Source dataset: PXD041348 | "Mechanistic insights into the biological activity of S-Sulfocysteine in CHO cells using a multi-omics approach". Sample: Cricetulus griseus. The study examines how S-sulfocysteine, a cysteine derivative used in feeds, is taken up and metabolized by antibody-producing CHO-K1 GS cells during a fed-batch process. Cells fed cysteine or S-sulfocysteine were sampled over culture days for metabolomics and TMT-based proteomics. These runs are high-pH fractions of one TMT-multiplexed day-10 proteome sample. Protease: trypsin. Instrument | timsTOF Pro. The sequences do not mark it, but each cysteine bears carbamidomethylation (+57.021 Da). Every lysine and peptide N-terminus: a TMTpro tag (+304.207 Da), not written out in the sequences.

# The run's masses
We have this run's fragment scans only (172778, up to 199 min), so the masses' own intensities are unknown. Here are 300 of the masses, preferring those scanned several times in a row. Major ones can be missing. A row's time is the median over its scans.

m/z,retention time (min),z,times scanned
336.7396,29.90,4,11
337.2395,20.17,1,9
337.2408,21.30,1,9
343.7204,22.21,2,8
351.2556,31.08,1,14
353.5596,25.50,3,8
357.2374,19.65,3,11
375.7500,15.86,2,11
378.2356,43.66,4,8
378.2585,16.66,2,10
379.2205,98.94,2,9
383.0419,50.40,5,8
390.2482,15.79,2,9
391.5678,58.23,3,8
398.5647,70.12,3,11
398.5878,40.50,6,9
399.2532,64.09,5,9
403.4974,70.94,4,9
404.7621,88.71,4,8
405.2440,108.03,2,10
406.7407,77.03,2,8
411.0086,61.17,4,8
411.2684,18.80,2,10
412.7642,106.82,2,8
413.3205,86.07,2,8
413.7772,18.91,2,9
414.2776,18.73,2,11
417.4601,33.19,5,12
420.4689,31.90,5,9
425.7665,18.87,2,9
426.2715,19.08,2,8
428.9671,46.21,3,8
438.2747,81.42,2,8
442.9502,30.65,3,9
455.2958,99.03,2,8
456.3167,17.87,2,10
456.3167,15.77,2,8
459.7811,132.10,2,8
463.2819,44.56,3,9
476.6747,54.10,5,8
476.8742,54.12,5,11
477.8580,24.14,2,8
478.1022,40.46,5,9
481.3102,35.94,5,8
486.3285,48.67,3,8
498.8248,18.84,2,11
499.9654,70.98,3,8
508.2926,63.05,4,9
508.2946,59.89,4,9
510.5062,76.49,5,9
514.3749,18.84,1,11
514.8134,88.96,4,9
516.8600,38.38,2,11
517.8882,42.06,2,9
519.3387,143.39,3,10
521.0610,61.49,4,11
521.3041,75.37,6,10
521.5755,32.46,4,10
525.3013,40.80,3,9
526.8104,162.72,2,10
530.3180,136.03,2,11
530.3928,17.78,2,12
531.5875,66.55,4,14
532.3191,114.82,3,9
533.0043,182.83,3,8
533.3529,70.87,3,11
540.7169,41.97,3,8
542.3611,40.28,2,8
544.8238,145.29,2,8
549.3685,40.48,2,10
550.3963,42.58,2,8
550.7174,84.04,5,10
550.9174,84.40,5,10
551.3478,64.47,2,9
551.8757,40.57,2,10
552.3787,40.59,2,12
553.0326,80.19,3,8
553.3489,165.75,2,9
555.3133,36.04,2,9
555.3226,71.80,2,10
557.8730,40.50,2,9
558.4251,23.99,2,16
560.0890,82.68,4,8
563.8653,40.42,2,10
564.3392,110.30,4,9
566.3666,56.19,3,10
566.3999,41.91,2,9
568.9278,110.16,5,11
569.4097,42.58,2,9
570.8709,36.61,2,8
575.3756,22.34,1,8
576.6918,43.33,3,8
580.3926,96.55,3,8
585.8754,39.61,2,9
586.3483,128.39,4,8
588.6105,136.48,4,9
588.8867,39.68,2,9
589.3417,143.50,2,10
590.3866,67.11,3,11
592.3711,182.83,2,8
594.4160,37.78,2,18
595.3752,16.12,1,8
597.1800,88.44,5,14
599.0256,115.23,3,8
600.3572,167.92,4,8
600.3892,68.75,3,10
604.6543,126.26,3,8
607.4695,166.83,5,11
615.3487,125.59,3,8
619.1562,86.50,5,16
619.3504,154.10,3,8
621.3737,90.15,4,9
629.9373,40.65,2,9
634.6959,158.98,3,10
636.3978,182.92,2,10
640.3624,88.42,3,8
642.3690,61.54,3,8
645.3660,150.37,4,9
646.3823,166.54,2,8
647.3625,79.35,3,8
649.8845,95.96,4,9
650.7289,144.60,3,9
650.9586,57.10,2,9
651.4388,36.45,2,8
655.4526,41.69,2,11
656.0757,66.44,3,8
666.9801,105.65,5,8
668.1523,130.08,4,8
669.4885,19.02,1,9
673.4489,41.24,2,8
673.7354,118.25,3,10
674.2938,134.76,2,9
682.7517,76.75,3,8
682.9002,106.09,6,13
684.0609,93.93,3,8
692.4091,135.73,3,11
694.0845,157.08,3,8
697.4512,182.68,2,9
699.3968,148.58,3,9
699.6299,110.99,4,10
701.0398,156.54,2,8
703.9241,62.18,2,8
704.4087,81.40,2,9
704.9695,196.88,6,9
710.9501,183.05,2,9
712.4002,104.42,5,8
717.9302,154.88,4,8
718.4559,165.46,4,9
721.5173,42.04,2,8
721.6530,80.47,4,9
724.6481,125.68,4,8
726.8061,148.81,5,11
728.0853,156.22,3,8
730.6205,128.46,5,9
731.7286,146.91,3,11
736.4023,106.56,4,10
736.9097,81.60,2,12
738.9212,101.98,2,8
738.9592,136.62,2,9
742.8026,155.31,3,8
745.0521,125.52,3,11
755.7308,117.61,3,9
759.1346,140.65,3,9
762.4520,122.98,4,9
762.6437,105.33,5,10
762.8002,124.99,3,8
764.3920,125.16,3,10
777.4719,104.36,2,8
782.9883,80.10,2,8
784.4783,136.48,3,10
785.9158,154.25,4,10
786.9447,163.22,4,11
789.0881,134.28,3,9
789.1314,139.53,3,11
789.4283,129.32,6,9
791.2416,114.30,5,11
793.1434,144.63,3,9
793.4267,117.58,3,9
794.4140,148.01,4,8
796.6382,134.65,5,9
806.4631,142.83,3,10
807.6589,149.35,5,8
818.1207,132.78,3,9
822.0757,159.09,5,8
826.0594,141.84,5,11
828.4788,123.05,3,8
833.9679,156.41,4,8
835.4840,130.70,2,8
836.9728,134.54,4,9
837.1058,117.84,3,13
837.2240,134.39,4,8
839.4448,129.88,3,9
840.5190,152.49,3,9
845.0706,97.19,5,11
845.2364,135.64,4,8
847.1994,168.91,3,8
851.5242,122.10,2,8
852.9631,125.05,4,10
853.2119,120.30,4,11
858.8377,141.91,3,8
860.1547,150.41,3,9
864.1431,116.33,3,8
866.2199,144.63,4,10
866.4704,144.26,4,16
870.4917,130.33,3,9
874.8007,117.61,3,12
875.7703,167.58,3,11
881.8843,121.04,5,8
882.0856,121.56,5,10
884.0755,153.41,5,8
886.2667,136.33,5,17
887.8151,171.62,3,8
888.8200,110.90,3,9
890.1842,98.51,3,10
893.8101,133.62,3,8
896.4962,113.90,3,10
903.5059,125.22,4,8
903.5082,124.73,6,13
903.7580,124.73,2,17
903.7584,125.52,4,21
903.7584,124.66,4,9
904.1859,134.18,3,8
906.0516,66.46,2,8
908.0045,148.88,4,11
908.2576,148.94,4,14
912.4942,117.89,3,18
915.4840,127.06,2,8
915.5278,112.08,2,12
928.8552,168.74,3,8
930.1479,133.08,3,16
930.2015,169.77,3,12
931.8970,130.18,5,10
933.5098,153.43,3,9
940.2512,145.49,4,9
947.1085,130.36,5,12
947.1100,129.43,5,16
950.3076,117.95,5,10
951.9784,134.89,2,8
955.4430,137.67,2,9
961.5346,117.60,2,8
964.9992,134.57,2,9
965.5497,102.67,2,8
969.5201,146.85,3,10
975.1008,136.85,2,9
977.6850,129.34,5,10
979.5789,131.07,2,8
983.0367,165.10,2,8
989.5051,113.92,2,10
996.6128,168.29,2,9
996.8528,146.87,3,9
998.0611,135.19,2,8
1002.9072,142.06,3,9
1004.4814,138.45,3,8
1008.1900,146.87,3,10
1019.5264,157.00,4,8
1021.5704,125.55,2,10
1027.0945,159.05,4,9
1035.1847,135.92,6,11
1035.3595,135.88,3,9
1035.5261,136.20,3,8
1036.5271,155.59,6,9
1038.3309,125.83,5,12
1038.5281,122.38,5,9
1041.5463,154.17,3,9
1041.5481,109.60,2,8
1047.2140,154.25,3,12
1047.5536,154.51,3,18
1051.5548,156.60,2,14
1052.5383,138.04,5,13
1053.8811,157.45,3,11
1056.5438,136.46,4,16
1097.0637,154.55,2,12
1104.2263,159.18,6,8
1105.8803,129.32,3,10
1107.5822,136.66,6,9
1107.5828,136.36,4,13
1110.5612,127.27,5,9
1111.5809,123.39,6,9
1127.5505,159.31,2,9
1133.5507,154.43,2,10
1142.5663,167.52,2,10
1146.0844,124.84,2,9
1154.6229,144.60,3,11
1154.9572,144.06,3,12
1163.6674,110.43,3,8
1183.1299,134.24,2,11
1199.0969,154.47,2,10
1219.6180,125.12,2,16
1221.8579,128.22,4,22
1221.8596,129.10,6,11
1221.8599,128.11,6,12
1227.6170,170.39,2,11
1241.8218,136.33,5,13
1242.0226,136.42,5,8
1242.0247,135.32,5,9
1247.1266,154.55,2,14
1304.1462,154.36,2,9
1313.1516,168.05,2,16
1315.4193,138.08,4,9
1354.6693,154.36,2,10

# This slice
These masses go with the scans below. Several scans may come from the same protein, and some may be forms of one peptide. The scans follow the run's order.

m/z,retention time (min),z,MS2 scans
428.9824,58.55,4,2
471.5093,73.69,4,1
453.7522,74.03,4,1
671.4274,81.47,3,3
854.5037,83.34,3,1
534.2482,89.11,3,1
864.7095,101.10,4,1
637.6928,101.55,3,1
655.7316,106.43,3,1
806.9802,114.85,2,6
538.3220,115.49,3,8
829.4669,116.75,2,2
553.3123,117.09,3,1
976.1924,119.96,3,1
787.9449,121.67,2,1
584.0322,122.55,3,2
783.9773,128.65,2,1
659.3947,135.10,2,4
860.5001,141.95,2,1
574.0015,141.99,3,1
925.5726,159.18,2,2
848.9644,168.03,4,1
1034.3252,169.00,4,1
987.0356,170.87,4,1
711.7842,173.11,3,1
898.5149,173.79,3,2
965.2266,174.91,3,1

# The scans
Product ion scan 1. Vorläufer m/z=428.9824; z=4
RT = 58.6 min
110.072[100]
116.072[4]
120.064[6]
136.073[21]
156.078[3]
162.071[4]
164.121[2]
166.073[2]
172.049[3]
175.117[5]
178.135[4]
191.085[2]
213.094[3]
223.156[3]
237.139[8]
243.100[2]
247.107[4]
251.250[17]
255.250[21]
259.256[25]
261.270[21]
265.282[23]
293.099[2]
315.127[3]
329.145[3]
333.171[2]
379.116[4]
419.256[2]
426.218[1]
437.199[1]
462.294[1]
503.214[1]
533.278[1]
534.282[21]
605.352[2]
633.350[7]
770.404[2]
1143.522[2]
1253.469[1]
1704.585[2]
Peaks accounted for: H immonium = 110.072 | Y immonium = 136.073 | y(1) = 175.117 | b(1) = 419.256 | y(3) = 426.218 | b(2) = 534.282 | a(3) = 605.352 | b(3) = 633.350 | b(4) = 770.404
Assignment: NDVHLLQYNHR (confidence 60%); something unlisted (confidence 40%)
Source protein: Galectin (Lgals3, A0A8C2MX39), if the peptide is right

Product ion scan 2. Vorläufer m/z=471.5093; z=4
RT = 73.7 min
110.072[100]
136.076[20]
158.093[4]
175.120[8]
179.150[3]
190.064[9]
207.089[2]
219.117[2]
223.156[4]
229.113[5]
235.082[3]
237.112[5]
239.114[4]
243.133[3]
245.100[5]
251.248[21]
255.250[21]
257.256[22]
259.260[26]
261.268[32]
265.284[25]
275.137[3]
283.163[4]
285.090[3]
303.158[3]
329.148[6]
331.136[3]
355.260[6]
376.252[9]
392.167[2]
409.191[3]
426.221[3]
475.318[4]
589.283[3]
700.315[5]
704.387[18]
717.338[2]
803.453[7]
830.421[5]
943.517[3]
Peaks accounted for: H immonium = 110.072 | Y immonium = 136.076 | y(1)-NH3 = 158.093 | y(1) = 175.120 | b(1) = 376.252 | y(3)-NH3 = 409.191 | y(3) = 426.221 | b(2) = 475.318 | y(4) = 589.283 | y(5)-NH3 = 700.315 | b(4) = 704.387 | y(5) = 717.338 | b(5) = 803.453 | y(6) = 830.421 | y(7) = 943.517
Assignment: AVNDVHLLQYNHR (confidence 99%)
Source protein: Galectin (Lgals3, A0A8C2MX39)

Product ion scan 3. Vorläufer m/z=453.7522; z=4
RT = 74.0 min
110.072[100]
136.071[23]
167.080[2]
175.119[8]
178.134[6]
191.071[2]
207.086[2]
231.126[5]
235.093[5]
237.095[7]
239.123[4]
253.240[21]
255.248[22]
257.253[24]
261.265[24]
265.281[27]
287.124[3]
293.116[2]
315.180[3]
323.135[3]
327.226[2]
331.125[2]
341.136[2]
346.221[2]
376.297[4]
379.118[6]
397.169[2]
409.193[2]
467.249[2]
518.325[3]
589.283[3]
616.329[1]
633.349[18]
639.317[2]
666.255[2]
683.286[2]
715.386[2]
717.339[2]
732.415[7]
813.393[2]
Compared with scan 2, this peptide measures about 71.03 Da lighter. Shared peaks include scan 2's y(1), y(4) and y(5). Shifted by that mass: that scan's b(4) to 633.349 (b(3) here), b(5) to 732.415 (b(4) here).
Peaks accounted for: H immonium = 110.072 | y(1) = 175.119 | y(7)+++ = 315.180 | y(3)-NH3 = 409.193 | b(2) = 518.325 | y(4) = 589.283 | b(3)-NH3 = 616.329 | b(3) = 633.349 | y(10)-NH3++ = 639.317 | b(4)-NH3 = 715.386 | y(5) = 717.339 | b(4) = 732.415 | y(6)-NH3 = 813.393
Assignment: VNDVHLLQYNHR (confidence 99%)
Source protein: Galectin (Lgals3, A0A8C2MX39)

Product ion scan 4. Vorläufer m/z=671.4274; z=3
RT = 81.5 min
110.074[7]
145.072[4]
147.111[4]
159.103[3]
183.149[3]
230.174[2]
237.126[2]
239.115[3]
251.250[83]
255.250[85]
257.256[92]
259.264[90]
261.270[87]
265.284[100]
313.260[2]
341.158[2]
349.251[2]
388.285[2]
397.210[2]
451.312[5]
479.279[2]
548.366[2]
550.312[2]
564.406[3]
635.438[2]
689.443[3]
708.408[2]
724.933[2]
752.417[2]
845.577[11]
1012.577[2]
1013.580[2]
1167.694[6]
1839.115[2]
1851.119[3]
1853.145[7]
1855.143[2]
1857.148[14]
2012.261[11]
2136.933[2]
Peaks accounted for: y(1) = 451.312 | b(2) = 479.279 | b(3) = 550.312 | y(2) = 564.406 | y(3) = 635.438 | b(9)++ = 724.933 | y(5) = 845.577 | b(6) = 1167.694 | precursor = 2012.261
Assignment: SSAQGKPLALK (confidence 90%)
Source protein: Ran GTPase-activating protein 1 (A0A8C2MHM4)

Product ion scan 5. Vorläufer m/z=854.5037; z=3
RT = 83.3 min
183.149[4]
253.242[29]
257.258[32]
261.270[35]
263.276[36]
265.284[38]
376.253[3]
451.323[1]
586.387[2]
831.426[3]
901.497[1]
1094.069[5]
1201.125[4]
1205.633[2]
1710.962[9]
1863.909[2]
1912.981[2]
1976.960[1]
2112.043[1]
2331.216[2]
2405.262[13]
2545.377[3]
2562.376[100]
Peaks accounted for: -
Assignment: unidentified

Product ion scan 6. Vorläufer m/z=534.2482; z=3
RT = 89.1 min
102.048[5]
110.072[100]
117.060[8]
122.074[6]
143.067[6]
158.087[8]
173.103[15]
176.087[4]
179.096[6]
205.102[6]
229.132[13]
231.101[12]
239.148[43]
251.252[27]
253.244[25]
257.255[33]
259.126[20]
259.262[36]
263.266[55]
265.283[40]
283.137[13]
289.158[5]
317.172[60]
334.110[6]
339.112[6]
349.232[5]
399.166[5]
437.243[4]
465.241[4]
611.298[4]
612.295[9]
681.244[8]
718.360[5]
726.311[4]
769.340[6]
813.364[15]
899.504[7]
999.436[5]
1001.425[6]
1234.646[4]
Peaks accounted for: H immonium = 110.072 | a(1) = 437.243 | b(1) = 465.241 | y(5) = 611.298 | y(6) = 726.311 | y(7) = 813.364 | y(8) = 999.436
Assignment: CHWSDMFTGR (confidence 99%)
Source protein: Ran GTPase-activating protein 1 (A0A8C2MHM4)

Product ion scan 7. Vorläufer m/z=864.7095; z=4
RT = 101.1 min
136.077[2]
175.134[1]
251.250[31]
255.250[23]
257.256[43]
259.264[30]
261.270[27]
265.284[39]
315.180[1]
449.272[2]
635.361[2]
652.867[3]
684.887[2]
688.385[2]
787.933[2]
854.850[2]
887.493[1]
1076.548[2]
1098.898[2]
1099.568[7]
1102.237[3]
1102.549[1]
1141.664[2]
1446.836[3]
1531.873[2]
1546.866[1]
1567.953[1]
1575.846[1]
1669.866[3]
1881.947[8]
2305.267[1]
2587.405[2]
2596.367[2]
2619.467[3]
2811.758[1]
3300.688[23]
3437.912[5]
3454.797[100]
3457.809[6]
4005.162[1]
Peaks accounted for: Y immonium = 136.077 | b(2)++ = 449.272 | b(5)++ = 652.867 | b(6)++ = 688.385 | b(8)++ = 787.933 | y(17)++ = 1076.548 | b(4) = 1141.664 | y(12) = 1669.866 | y(14) = 1881.947 | b(15) = 2619.467
Assignment: KCPFYAAQPDKGTLEGSNCPFR (confidence 90%)
Source protein: heme oxygenase (biliverdin-producing) (H671_7g18653, A0A061HW86)

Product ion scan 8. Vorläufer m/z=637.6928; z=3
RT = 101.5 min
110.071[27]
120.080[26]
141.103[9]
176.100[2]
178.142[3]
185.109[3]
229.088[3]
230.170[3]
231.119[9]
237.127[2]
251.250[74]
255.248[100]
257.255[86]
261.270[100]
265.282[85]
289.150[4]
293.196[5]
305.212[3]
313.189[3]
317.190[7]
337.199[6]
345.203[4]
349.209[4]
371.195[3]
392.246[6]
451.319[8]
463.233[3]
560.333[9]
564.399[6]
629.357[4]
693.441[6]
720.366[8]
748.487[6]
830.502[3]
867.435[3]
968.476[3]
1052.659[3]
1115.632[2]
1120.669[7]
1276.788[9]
Peaks accounted for: H immonium = 110.071 | F immonium = 120.080 | whole tag = 305.212 | b(1) = 392.246 | y(1) = 451.319 | b(3) = 560.333 | y(2) = 564.399 | y(3) = 693.441 | b(4) = 720.366 | y(4) = 830.502 | b(5) = 867.435 | b(6) = 968.476
Assignment: SPACFTLHELK (confidence 99%)
Source protein: Ran GTPase-activating protein 1 (A0A8C2MHM4)

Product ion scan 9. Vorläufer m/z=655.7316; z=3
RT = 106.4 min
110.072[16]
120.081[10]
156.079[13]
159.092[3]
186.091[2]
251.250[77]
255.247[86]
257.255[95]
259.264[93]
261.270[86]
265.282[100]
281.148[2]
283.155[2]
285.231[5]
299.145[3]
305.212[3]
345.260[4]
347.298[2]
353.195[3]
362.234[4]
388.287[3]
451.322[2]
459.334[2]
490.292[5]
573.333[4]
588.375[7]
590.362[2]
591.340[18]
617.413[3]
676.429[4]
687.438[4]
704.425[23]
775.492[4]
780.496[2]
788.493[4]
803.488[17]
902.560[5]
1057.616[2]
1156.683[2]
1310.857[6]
Peaks accounted for: H immonium = 110.072 | F immonium = 120.081 | y(1) = 156.079 | whole tag = 305.212 | b(1) = 362.234 | b(2) = 490.292 | b(3)-H2O = 573.333 | y(2) = 588.375 | b(3) = 591.340 | a(4) = 676.429 | y(3) = 687.438 | b(4) = 704.425 | a(5) = 775.492 | y(4) = 788.493 | b(5) = 803.488 | b(6) = 902.560
Assignment: GQTLVVQFTVKH (confidence 99%)
Source protein: Calreticulin (CALR, Q8K3H7)

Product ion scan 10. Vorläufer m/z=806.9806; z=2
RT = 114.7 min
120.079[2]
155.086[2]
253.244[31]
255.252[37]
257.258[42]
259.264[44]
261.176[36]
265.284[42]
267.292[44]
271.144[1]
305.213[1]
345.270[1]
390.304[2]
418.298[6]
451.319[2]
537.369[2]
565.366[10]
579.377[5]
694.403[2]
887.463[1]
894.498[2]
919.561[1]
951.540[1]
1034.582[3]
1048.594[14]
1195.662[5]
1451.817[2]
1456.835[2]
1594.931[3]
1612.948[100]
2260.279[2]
Peaks accounted for: F immonium = 120.079 | whole tag = 305.213 | a(1) = 390.304 | b(1) = 418.298 | y(1) = 451.319 | a(2) = 537.369 | b(2) = 565.366 | y(2) = 579.377 | y(3) = 694.403 | b(6) = 919.561 | y(6) = 951.540 | b(7) = 1034.582 | y(7) = 1048.594 | y(8) = 1195.662 | precursor = 1612.948
Assignment: LFPGSLDQK (confidence 90%)
Source protein: Calreticulin (CALR, Q8K3H7)

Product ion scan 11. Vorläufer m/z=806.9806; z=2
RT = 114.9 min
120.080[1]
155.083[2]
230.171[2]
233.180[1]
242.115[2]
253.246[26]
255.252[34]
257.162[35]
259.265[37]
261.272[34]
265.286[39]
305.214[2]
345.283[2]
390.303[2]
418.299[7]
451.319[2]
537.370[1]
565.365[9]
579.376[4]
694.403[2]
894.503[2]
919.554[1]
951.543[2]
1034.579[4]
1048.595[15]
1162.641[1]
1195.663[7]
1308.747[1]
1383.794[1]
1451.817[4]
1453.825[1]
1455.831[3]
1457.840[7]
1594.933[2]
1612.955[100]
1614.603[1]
The same precursor as scan 10 and at about the same time. The peaks in common include that scan's b(6), b(7), y(1), y(2), y(3), y(6), y(7) and y(8).
Peaks accounted for: F immonium = 120.080 | whole tag = 305.214 | a(1) = 390.303 | b(1) = 418.299 | y(1) = 451.319 | a(2) = 537.370 | b(2) = 565.365 | y(2) = 579.376 | y(3) = 694.403 | b(6) = 919.554 | y(6) = 951.543 | b(7) = 1034.579 | y(7) = 1048.595 | b(8) = 1162.641 | y(8) = 1195.663 | precursor = 1612.955
Assignment: LFPGSLDQK (confidence 90%)
Source protein: Calreticulin (CALR, Q8K3H7)

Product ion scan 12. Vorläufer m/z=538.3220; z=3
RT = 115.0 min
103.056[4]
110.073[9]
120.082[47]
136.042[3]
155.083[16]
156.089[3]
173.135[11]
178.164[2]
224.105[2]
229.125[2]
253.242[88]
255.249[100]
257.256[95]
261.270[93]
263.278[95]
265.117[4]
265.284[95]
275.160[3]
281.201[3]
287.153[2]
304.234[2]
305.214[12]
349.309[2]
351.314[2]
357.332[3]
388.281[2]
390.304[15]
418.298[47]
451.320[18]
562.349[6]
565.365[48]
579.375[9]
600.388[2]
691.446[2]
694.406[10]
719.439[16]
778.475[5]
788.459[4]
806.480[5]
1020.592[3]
The same neutral mass as scan 10, in a different charge state and at about the same time. Shared peaks include that scan's b(1), b(2), y(1), y(2) and y(3).
Peaks accounted for: F immonium = 120.082 | whole tag = 305.214 | a(1) = 390.304 | b(1) = 418.298 | y(1) = 451.320 | y(2)-NH3 = 562.349 | b(2) = 565.365 | y(2) = 579.375 | a(4) = 691.446 | y(3) = 694.406 | b(4) = 719.439 | a(5) = 778.475 | b(5)-H2O = 788.459 | b(5) = 806.480
Assignment: LFPGSLDQK (confidence 99%)
Source protein: Calreticulin (CALR, Q8K3H7)

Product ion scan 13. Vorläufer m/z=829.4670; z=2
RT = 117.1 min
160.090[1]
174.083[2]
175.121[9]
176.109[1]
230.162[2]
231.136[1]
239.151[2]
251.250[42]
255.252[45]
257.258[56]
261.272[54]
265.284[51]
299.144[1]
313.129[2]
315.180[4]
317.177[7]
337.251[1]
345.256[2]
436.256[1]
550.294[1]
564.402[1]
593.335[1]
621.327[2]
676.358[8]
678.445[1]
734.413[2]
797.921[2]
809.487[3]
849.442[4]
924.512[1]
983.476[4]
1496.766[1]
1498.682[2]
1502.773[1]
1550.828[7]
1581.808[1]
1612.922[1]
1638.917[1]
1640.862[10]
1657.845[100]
Peaks accounted for: b(1) = 436.256 | b(2) = 550.294 | y(2) = 564.402 | a(3) = 593.335 | b(3) = 621.327 | y(3) = 678.445 | b(4) = 734.413 | y(4) = 809.487 | b(5) = 849.442 | y(5) = 924.512
Assignment: MNALDMNLK (confidence 90%)
Source protein: heme oxygenase (biliverdin-producing) (H671_7g18653, A0A061HW86)

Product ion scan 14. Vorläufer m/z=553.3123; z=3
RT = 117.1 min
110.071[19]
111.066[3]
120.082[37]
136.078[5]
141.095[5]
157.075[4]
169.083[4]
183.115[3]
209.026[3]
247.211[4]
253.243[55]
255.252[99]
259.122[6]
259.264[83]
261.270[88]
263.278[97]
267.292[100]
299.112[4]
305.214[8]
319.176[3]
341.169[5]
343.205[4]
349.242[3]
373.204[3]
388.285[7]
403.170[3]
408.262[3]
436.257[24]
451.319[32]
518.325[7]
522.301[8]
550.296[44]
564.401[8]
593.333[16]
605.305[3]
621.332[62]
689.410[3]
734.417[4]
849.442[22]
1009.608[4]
The same neutral mass as scan 13, at another charge and at about the same time. Shared peaks include that scan's b(1), b(2), b(3), b(4), b(5) and y(2).
Peaks accounted for: whole tag = 305.214 | a(1) = 408.262 | b(1) = 436.257 | y(1) = 451.319 | a(2) = 522.301 | b(2) = 550.296 | y(2) = 564.401 | a(3) = 593.333 | b(3) = 621.332 | b(4) = 734.417 | b(5) = 849.442
Assignment: MNALDMNLK (confidence 99%)
Source protein: heme oxygenase (biliverdin-producing) (H671_7g18653, A0A061HW86)

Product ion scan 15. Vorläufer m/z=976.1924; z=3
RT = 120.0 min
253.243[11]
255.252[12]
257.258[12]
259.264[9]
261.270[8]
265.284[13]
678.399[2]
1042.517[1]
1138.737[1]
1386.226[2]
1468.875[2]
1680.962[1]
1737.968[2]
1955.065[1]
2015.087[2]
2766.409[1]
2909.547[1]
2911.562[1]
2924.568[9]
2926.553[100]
Peaks accounted for: y(7)++ = 678.399 | b(6) = 1042.517 | y(5) = 1138.737 | y(8) = 1468.875 | y(10) = 1680.962 | y(11) = 1737.968 | precursor = 2926.553
Assignment: SEYNIMFGPDICGPGTKK (confidence 90%)
Source protein: Calreticulin (CALR, Q8K3H7)

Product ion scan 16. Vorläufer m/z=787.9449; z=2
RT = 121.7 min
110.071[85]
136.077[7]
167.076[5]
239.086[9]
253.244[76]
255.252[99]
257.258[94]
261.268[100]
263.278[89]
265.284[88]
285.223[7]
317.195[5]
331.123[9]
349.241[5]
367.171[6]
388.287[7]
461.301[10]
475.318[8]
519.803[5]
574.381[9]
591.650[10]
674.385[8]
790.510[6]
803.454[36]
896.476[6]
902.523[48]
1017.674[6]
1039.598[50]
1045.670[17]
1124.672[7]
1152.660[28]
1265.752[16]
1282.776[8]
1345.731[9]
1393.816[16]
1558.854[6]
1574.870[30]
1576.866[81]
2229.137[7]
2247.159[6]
Peaks accounted for: H immonium = 110.071 | Y immonium = 136.077 | b(2) = 475.318 | b(3) = 574.381 | b(5) = 803.454 | b(6) = 902.523 | b(7) = 1039.598 | a(8) = 1124.672 | b(8) = 1152.660 | b(9) = 1265.752 | b(10) = 1393.816 | precursor = 1574.870
Assignment: VAVNDVHLLQY (confidence 99%)
Source protein: Galectin (Lgals3, A0A8C2MX39)

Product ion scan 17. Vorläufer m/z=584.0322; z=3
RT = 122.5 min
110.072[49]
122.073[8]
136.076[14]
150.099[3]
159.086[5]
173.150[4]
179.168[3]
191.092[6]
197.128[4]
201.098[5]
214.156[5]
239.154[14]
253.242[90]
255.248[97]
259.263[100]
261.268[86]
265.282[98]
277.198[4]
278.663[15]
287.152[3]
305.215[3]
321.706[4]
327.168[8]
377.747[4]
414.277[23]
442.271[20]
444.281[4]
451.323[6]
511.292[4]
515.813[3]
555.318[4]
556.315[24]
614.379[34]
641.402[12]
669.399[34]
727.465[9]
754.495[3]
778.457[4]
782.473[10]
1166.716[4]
Peaks accounted for: H immonium = 110.072 | Y immonium = 136.076 | b(2)++ = 278.663 | whole tag = 305.215 | a(1) = 414.277 | b(1) = 442.271 | y(1) = 451.323 | b(2) = 556.315 | y(2) = 614.379 | a(3) = 641.402 | b(3) = 669.399 | y(3) = 727.465 | b(4) = 782.473
Assignment: HNLLQILYK (confidence 99%)
Source protein: Ran GTPase-activating protein 1 (A0A8C2MHM4)

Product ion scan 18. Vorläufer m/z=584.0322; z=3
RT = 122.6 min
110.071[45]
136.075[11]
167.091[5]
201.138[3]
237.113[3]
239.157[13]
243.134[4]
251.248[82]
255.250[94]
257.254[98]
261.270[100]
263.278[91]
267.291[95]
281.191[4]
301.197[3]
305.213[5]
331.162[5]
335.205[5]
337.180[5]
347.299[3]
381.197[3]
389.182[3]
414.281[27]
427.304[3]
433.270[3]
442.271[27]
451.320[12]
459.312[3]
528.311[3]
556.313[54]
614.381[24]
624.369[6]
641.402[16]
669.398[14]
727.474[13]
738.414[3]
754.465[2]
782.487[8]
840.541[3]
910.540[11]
The same precursor as scan 17 and at about the same time. The peaks in common include that scan's b(1), b(2), b(3), b(4), y(1), y(2) and y(3).
Peaks accounted for: H immonium = 110.071 | Y immonium = 136.075 | whole tag = 305.213 | b(3)++ = 335.205 | a(1) = 414.281 | b(1) = 442.271 | y(1) = 451.320 | a(2) = 528.311 | b(2) = 556.313 | y(2) = 614.381 | a(3) = 641.402 | b(3) = 669.398 | y(3) = 727.474 | b(4) = 782.487 | y(4) = 840.541 | b(5) = 910.540
Assignment: HNLLQILYK (confidence 99%)
Source protein: Ran GTPase-activating protein 1 (A0A8C2MHM4)

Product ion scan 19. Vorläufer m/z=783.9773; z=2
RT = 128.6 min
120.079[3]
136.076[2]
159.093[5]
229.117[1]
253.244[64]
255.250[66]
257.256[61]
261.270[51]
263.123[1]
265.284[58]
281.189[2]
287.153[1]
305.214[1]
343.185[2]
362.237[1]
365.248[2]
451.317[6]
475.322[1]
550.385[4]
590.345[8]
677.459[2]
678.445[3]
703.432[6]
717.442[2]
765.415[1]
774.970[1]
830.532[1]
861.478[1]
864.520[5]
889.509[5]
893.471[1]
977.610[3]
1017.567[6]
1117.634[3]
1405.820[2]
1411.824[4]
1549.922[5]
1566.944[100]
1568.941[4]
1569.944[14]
Peaks accounted for: W immonium = 159.093 | whole tag = 305.214 | b(1) = 362.237 | y(1) = 451.317 | b(2) = 475.322 | y(2) = 550.385 | b(3) = 590.345 | y(3) = 678.445 | b(4) = 703.432 | precursor-H2O++ = 774.970 | y(4) = 864.520 | b(5) = 889.509 | y(5) = 977.610 | b(6) = 1017.567 | precursor = 1566.944
Assignment: GLDLWQVK (confidence 90%)
Source protein: Calreticulin (CALR, Q8K3H7)

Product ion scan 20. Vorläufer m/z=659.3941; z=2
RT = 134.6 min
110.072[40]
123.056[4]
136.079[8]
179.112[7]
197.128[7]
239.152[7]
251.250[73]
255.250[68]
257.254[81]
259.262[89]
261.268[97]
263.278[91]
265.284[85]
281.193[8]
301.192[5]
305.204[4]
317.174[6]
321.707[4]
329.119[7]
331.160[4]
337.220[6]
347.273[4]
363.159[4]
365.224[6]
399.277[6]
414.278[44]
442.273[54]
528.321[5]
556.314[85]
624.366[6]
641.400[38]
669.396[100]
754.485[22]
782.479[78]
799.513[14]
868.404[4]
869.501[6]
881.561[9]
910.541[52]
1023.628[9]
Relative to scan 17, this peptide measures about 432.30 Da lighter. Recurring here: scan 17's b(1), b(2), b(3) and b(4).
Peaks accounted for: H immonium = 110.072 | a(1) = 414.278 | b(1) = 442.273 | a(2) = 528.321 | b(2) = 556.314 | a(3) = 641.400 | b(3) = 669.396 | a(4) = 754.485 | b(4) = 782.479 | b(5) = 910.541 | b(6) = 1023.628
Assignment: HNLLQILY (confidence 95%)
Source protein: Ran GTPase-activating protein 1 (A0A8C2MHM4)

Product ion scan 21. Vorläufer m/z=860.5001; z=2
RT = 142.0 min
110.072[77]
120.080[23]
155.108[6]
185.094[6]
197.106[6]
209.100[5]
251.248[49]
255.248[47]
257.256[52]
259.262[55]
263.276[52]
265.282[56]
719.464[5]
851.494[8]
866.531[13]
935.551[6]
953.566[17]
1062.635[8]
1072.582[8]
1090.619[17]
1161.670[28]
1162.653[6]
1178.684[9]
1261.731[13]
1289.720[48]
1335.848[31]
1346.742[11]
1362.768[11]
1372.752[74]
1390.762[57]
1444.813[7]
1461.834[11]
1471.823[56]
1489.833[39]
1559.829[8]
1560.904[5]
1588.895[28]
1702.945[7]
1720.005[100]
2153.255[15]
Peaks accounted for: H immonium = 110.072 | F immonium = 120.080 | b(4) = 719.464 | precursor-H2O++ = 851.494 | b(5) = 866.531 | b(6)-H2O = 935.551 | b(6) = 953.566 | b(7) = 1090.619 | b(8) = 1161.670 | a(9) = 1261.731 | b(9) = 1289.720 | a(10) = 1362.768 | b(10)-H2O = 1372.752 | b(10) = 1390.762 | a(11) = 1461.834 | b(11)-H2O = 1471.823 | b(11) = 1489.833 | a(12) = 1560.904 | b(12) = 1588.895 | precursor = 1720.005
Assignment: ITTVFSHAQTVVL (confidence 99%)
Source protein: 40S ribosomal protein S27 (Rps27l, A0A8C2MPZ0)

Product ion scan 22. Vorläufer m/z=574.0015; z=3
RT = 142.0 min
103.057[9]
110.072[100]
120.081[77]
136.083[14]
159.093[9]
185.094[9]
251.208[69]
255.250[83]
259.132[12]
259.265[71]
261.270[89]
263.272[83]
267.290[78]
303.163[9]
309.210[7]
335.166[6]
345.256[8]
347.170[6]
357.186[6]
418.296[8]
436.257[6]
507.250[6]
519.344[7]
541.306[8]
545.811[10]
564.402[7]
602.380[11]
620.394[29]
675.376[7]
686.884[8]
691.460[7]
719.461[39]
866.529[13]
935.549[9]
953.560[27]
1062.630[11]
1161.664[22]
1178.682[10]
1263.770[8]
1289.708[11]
Same neutral mass as scan 21, in a different charge state and at about the same time. Shared peaks include that scan's b(4), b(5), b(6), b(8) and b(9).
Peaks accounted for: H immonium = 110.072 | F immonium = 120.081 | b(1) = 418.296 | b(2) = 519.344 | b(7)++ = 545.811 | b(3)-H2O = 602.380 | b(3) = 620.394 | b(10)-H2O++ = 686.884 | b(4) = 719.461 | b(5) = 866.529 | b(6)-H2O = 935.549 | b(6) = 953.560 | b(8) = 1161.664 | b(9) = 1289.708
Assignment: ITTVFSHAQTVVL (confidence 99%)
Source protein: 40S ribosomal protein S27 (Rps27l, A0A8C2MPZ0)

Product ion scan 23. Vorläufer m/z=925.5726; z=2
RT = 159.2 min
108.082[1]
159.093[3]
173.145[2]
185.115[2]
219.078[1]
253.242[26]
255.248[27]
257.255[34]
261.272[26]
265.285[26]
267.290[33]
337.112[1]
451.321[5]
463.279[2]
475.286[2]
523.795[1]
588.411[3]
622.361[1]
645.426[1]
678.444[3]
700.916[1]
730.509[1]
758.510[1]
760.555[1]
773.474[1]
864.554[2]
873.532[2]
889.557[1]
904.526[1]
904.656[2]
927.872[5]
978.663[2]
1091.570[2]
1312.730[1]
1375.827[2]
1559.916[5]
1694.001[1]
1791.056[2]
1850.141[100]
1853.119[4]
Relative to scan 19, the neutral mass is about 283.19 Da heavier. The peaks in common include scan 19's y(1) and y(3). Moved by the same mass: scan 19's b(1) to 645.426 (b(4) here), b(2) to 758.510 (b(5) here), b(3) to 873.532 (b(6) here).
Peaks accounted for: W immonium = 159.093 | y(1) = 451.321 | b(3) = 588.411 | b(4) = 645.426 | y(3) = 678.444 | b(5) = 758.510 | b(6) = 873.532 | y(9) = 1375.827 | precursor = 1850.141
Assignment: AVLGLDLWQVK (confidence 90%)
Source protein: Calreticulin (CALR, Q8K3H7)

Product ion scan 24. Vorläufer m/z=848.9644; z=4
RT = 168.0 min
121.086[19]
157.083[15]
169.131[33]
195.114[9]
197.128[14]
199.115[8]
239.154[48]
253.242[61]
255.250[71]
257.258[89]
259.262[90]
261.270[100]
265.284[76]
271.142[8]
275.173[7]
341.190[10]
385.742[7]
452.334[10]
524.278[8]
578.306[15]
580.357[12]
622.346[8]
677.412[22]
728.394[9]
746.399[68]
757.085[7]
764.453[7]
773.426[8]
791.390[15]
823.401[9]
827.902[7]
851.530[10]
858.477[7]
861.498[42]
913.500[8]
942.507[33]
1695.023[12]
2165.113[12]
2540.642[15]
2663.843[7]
Peaks accounted for: b(3) = 578.306 | y(2) = 580.357 | y(3) = 677.412 | b(5)-H2O = 728.394 | b(5) = 746.399 | y(4) = 764.453 | y(5) = 861.498 | b(7) = 942.507
Assignment: SGEPAPVLSSPPPTDLSTFLSFPSPEK (confidence 90%)
Source protein: Ran GTPase-activating protein 1 (A0A8C2MHM4)

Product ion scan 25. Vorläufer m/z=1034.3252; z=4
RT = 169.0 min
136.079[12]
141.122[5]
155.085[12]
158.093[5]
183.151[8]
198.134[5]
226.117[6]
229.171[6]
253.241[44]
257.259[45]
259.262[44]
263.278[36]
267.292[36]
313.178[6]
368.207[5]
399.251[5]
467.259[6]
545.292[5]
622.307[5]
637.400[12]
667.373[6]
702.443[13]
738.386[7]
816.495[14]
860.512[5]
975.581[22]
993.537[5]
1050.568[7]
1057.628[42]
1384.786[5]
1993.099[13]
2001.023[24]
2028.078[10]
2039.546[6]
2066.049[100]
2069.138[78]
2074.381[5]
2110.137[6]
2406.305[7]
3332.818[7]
Peaks accounted for: y(2) = 637.400 | b(4) = 702.443 | b(5) = 816.495 | y(5) = 975.581 | b(7) = 1057.628 | y(9)-NH3 = 1384.786 | y(15) = 2028.078
Assignment: QGLVNLQPSQASGPLQALPQAAVCPTDLPQLWK (confidence 60%); something unlisted (confidence 40%)
Source protein: Forkhead box protein P4 isoform X1 (Foxp4, A0A8C2LN57), if the peptide is right

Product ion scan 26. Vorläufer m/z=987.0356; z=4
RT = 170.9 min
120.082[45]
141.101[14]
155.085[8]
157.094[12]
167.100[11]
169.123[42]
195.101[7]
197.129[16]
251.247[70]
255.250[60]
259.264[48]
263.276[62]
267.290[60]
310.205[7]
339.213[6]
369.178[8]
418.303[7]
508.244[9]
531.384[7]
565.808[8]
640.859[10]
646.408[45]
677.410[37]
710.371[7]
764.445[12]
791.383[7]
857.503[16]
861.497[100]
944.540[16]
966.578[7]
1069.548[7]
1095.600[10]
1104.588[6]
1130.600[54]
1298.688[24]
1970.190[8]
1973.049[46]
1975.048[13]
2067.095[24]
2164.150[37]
Relative to scan 24, this peptide measures about 552.28 Da heavier. Recurring here: scan 24's y(3), y(4) and y(5). Shifted by that mass: scan 24's b(3) to 1130.600 (b(8) here), b(5) to 1298.688 (b(10) here).
Peaks accounted for: F immonium = 120.082 | internal PV = 197.129 | y(3)++ = 339.213 | internal SSPP = 369.178 | b(1) = 418.303 | b(2) = 531.384 | b(3) = 646.408 | y(3) = 677.410 | y(4) = 764.445 | b(5) = 857.503 | y(5) = 861.497 | b(6) = 944.540 | y(7) = 1095.600 | b(8) = 1130.600 | b(10) = 1298.688 | precursor++ = 1973.049 | y(16) = 2067.095 | y(17) = 2164.150
Assignment: ILDPNSGEPAPVLSSPPPTDLSTFLSFPSPEK (confidence 90%)
Source protein: Ran GTPase-activating protein 1 (A0A8C2MHM4)

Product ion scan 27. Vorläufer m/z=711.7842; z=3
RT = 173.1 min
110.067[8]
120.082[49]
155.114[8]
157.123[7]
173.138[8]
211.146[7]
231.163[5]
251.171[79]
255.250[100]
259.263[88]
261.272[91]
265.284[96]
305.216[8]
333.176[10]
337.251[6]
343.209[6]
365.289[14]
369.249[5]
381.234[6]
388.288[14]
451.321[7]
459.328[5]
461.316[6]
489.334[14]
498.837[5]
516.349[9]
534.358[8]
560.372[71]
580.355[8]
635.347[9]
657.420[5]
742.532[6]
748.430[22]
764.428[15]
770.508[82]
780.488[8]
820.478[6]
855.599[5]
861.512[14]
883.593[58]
Peaks accounted for: F immonium = 120.082 | whole tag = 305.216 | b(2) = 489.334 | b(3) = 560.372 | b(4) = 657.420 | b(5) = 770.508 | internal FVTK = 780.488 | y(5) = 820.478 | a(6) = 855.599 | b(6) = 883.593
Assignment: ALAPLLLAFVTKPNG (confidence 70%); something unlisted (confidence 30%)
Source protein: Ran GTPase-activating protein 1 (A0A8C2MHM4), if the peptide is right

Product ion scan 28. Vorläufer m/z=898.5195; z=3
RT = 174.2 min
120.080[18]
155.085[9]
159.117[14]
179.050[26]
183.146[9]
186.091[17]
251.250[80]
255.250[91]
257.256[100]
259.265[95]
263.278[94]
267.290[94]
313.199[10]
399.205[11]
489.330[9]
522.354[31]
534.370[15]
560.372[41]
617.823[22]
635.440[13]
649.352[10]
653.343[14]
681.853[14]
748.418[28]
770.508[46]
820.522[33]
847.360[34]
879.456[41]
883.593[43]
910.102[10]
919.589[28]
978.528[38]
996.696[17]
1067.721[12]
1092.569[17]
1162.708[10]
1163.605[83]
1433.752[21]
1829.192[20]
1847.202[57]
Peaks accounted for: F immonium = 120.080 | y(1) = 179.050 | b(2) = 489.330 | b(3) = 560.372 | y(10)-H2O++ = 681.853 | b(5) = 770.508 | y(8) = 847.360 | b(6) = 883.593 | b(8) = 1067.721 | b(12)-H2O = 1829.192 | b(12) = 1847.202
Assignment: ALAPLLLAFVTKPNGALESC (confidence 85%); something unlisted (confidence 15%)
Source protein: Ran GTPase-activating protein 1 (A0A8C2MHM4)

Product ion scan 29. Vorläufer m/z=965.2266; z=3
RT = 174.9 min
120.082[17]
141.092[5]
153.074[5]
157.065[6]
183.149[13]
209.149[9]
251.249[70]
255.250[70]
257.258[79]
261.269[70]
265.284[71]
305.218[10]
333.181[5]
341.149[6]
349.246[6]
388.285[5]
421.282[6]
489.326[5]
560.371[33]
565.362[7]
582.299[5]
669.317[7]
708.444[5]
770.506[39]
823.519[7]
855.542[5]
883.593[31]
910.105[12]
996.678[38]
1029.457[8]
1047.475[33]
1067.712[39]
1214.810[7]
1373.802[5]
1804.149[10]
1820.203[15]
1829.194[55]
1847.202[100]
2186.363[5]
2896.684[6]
Relative to scan 28, the neutral mass is about 200.12 Da heavier. Shared peaks include that scan's b(3), b(5), b(6), b(8) and b(12). Moved by the same mass: scan 28's y(8) to 1047.475 (y(10) here).
Peaks accounted for: F immonium = 120.082 | b(3) = 560.371 | b(5) = 770.506 | b(6) = 883.593 | b(7) = 996.678 | y(10)-H2O = 1029.457 | y(10) = 1047.475 | b(8) = 1067.712 | b(12)-H2O = 1829.194 | b(12) = 1847.202 | b(16) = 2186.363
Assignment: ALAPLLLAFVTKPNGALESCSL (confidence 90%)
Source protein: Ran GTPase-activating protein 1 (A0A8C2MHM4)

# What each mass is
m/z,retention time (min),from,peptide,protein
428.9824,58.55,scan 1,NDVHLLQYNHR (uncertain),"Lgals3, if the peptide is right"
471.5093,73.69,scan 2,AVNDVHLLQYNHR,Lgals3
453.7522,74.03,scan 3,VNDVHLLQYNHR,Lgals3
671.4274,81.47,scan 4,SSAQGKPLALK,Ran GTPase-activating protein 1 (A0A8C2MHM4)
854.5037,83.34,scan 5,no label,-
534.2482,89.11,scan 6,CHWSDMFTGR,Ran GTPase-activating protein 1 (A0A8C2MHM4)
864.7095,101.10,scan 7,KCPFYAAQPDKGTLEGSNCPFR,heme oxygenase (biliverdin-producing) (A0A061HW86)
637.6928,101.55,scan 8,SPACFTLHELK,Ran GTPase-activating protein 1 (A0A8C2MHM4)
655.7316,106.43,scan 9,GQTLVVQFTVKH,CALR
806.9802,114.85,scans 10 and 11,LFPGSLDQK,CALR
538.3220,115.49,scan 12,LFPGSLDQK,CALR
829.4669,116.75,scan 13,MNALDMNLK,heme oxygenase (biliverdin-producing) (A0A061HW86)
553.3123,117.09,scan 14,MNALDMNLK,heme oxygenase (biliverdin-producing) (A0A061HW86)
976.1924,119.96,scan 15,SEYNIMFGPDICGPGTKK,CALR
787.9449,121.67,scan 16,VAVNDVHLLQY,Lgals3
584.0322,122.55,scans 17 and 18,HNLLQILYK,Ran GTPase-activating protein 1 (A0A8C2MHM4)
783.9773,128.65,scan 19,GLDLWQVK,CALR
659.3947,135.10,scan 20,HNLLQILY,Ran GTPase-activating protein 1 (A0A8C2MHM4)
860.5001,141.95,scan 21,ITTVFSHAQTVVL,Rps27l
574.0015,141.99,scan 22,ITTVFSHAQTVVL,Rps27l
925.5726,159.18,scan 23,AVLGLDLWQVK,CALR
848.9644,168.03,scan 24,SGEPAPVLSSPPPTDLSTFLSFPSPEK,Ran GTPase-activating protein 1 (A0A8C2MHM4)
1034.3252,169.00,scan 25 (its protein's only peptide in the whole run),QGLVNLQPSQASGPLQALPQAAVCPTDLPQLWK (uncertain),"Foxp4, if the peptide is right (rests on one peptide)"
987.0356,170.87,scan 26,ILDPNSGEPAPVLSSPPPTDLSTFLSFPSPEK,Ran GTPase-activating protein 1 (A0A8C2MHM4)
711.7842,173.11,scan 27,ALAPLLLAFVTKPNG (uncertain),"Ran GTPase-activating protein 1 (A0A8C2MHM4), if the peptide is right"
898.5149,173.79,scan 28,ALAPLLLAFVTKPNGALESC,Ran GTPase-activating protein 1 (A0A8C2MHM4)
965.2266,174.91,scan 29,ALAPLLLAFVTKPNGALESCSL,Ran GTPase-activating protein 1 (A0A8C2MHM4)

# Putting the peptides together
- Scans 2, 3 and 16: 3 peptides of Galectin (Lgals3, A0A8C2MX39). These scans cover residues 222-235 of its 261 residues. Scan 1 may belong here too.
- Scans 4, 6, 8, 17, 18, 20, 24, 26, 28 and 29: 9 peptides of Ran GTPase-activating protein 1 (A0A8C2MHM4). These scans cover residues 83-92, 139-149, 174-184, 414-445, 554-575 and 578-586 of its 587 residues. Scan 27 may belong here too.
- Scans 7, 13 and 14: 2 peptides of heme oxygenase (biliverdin-producing) (H671_7g18653, A0A061HW86). These scans cover residues 238-246 and 296-317 of its 348 residues.
- Scans 9, 10, 11, 12, 15, 19 and 23: 5 peptides of Calreticulin (CALR, Q8K3H7). These scans cover residues 88-99, 112-120, 126-143 and 312-322 of its 417 residues.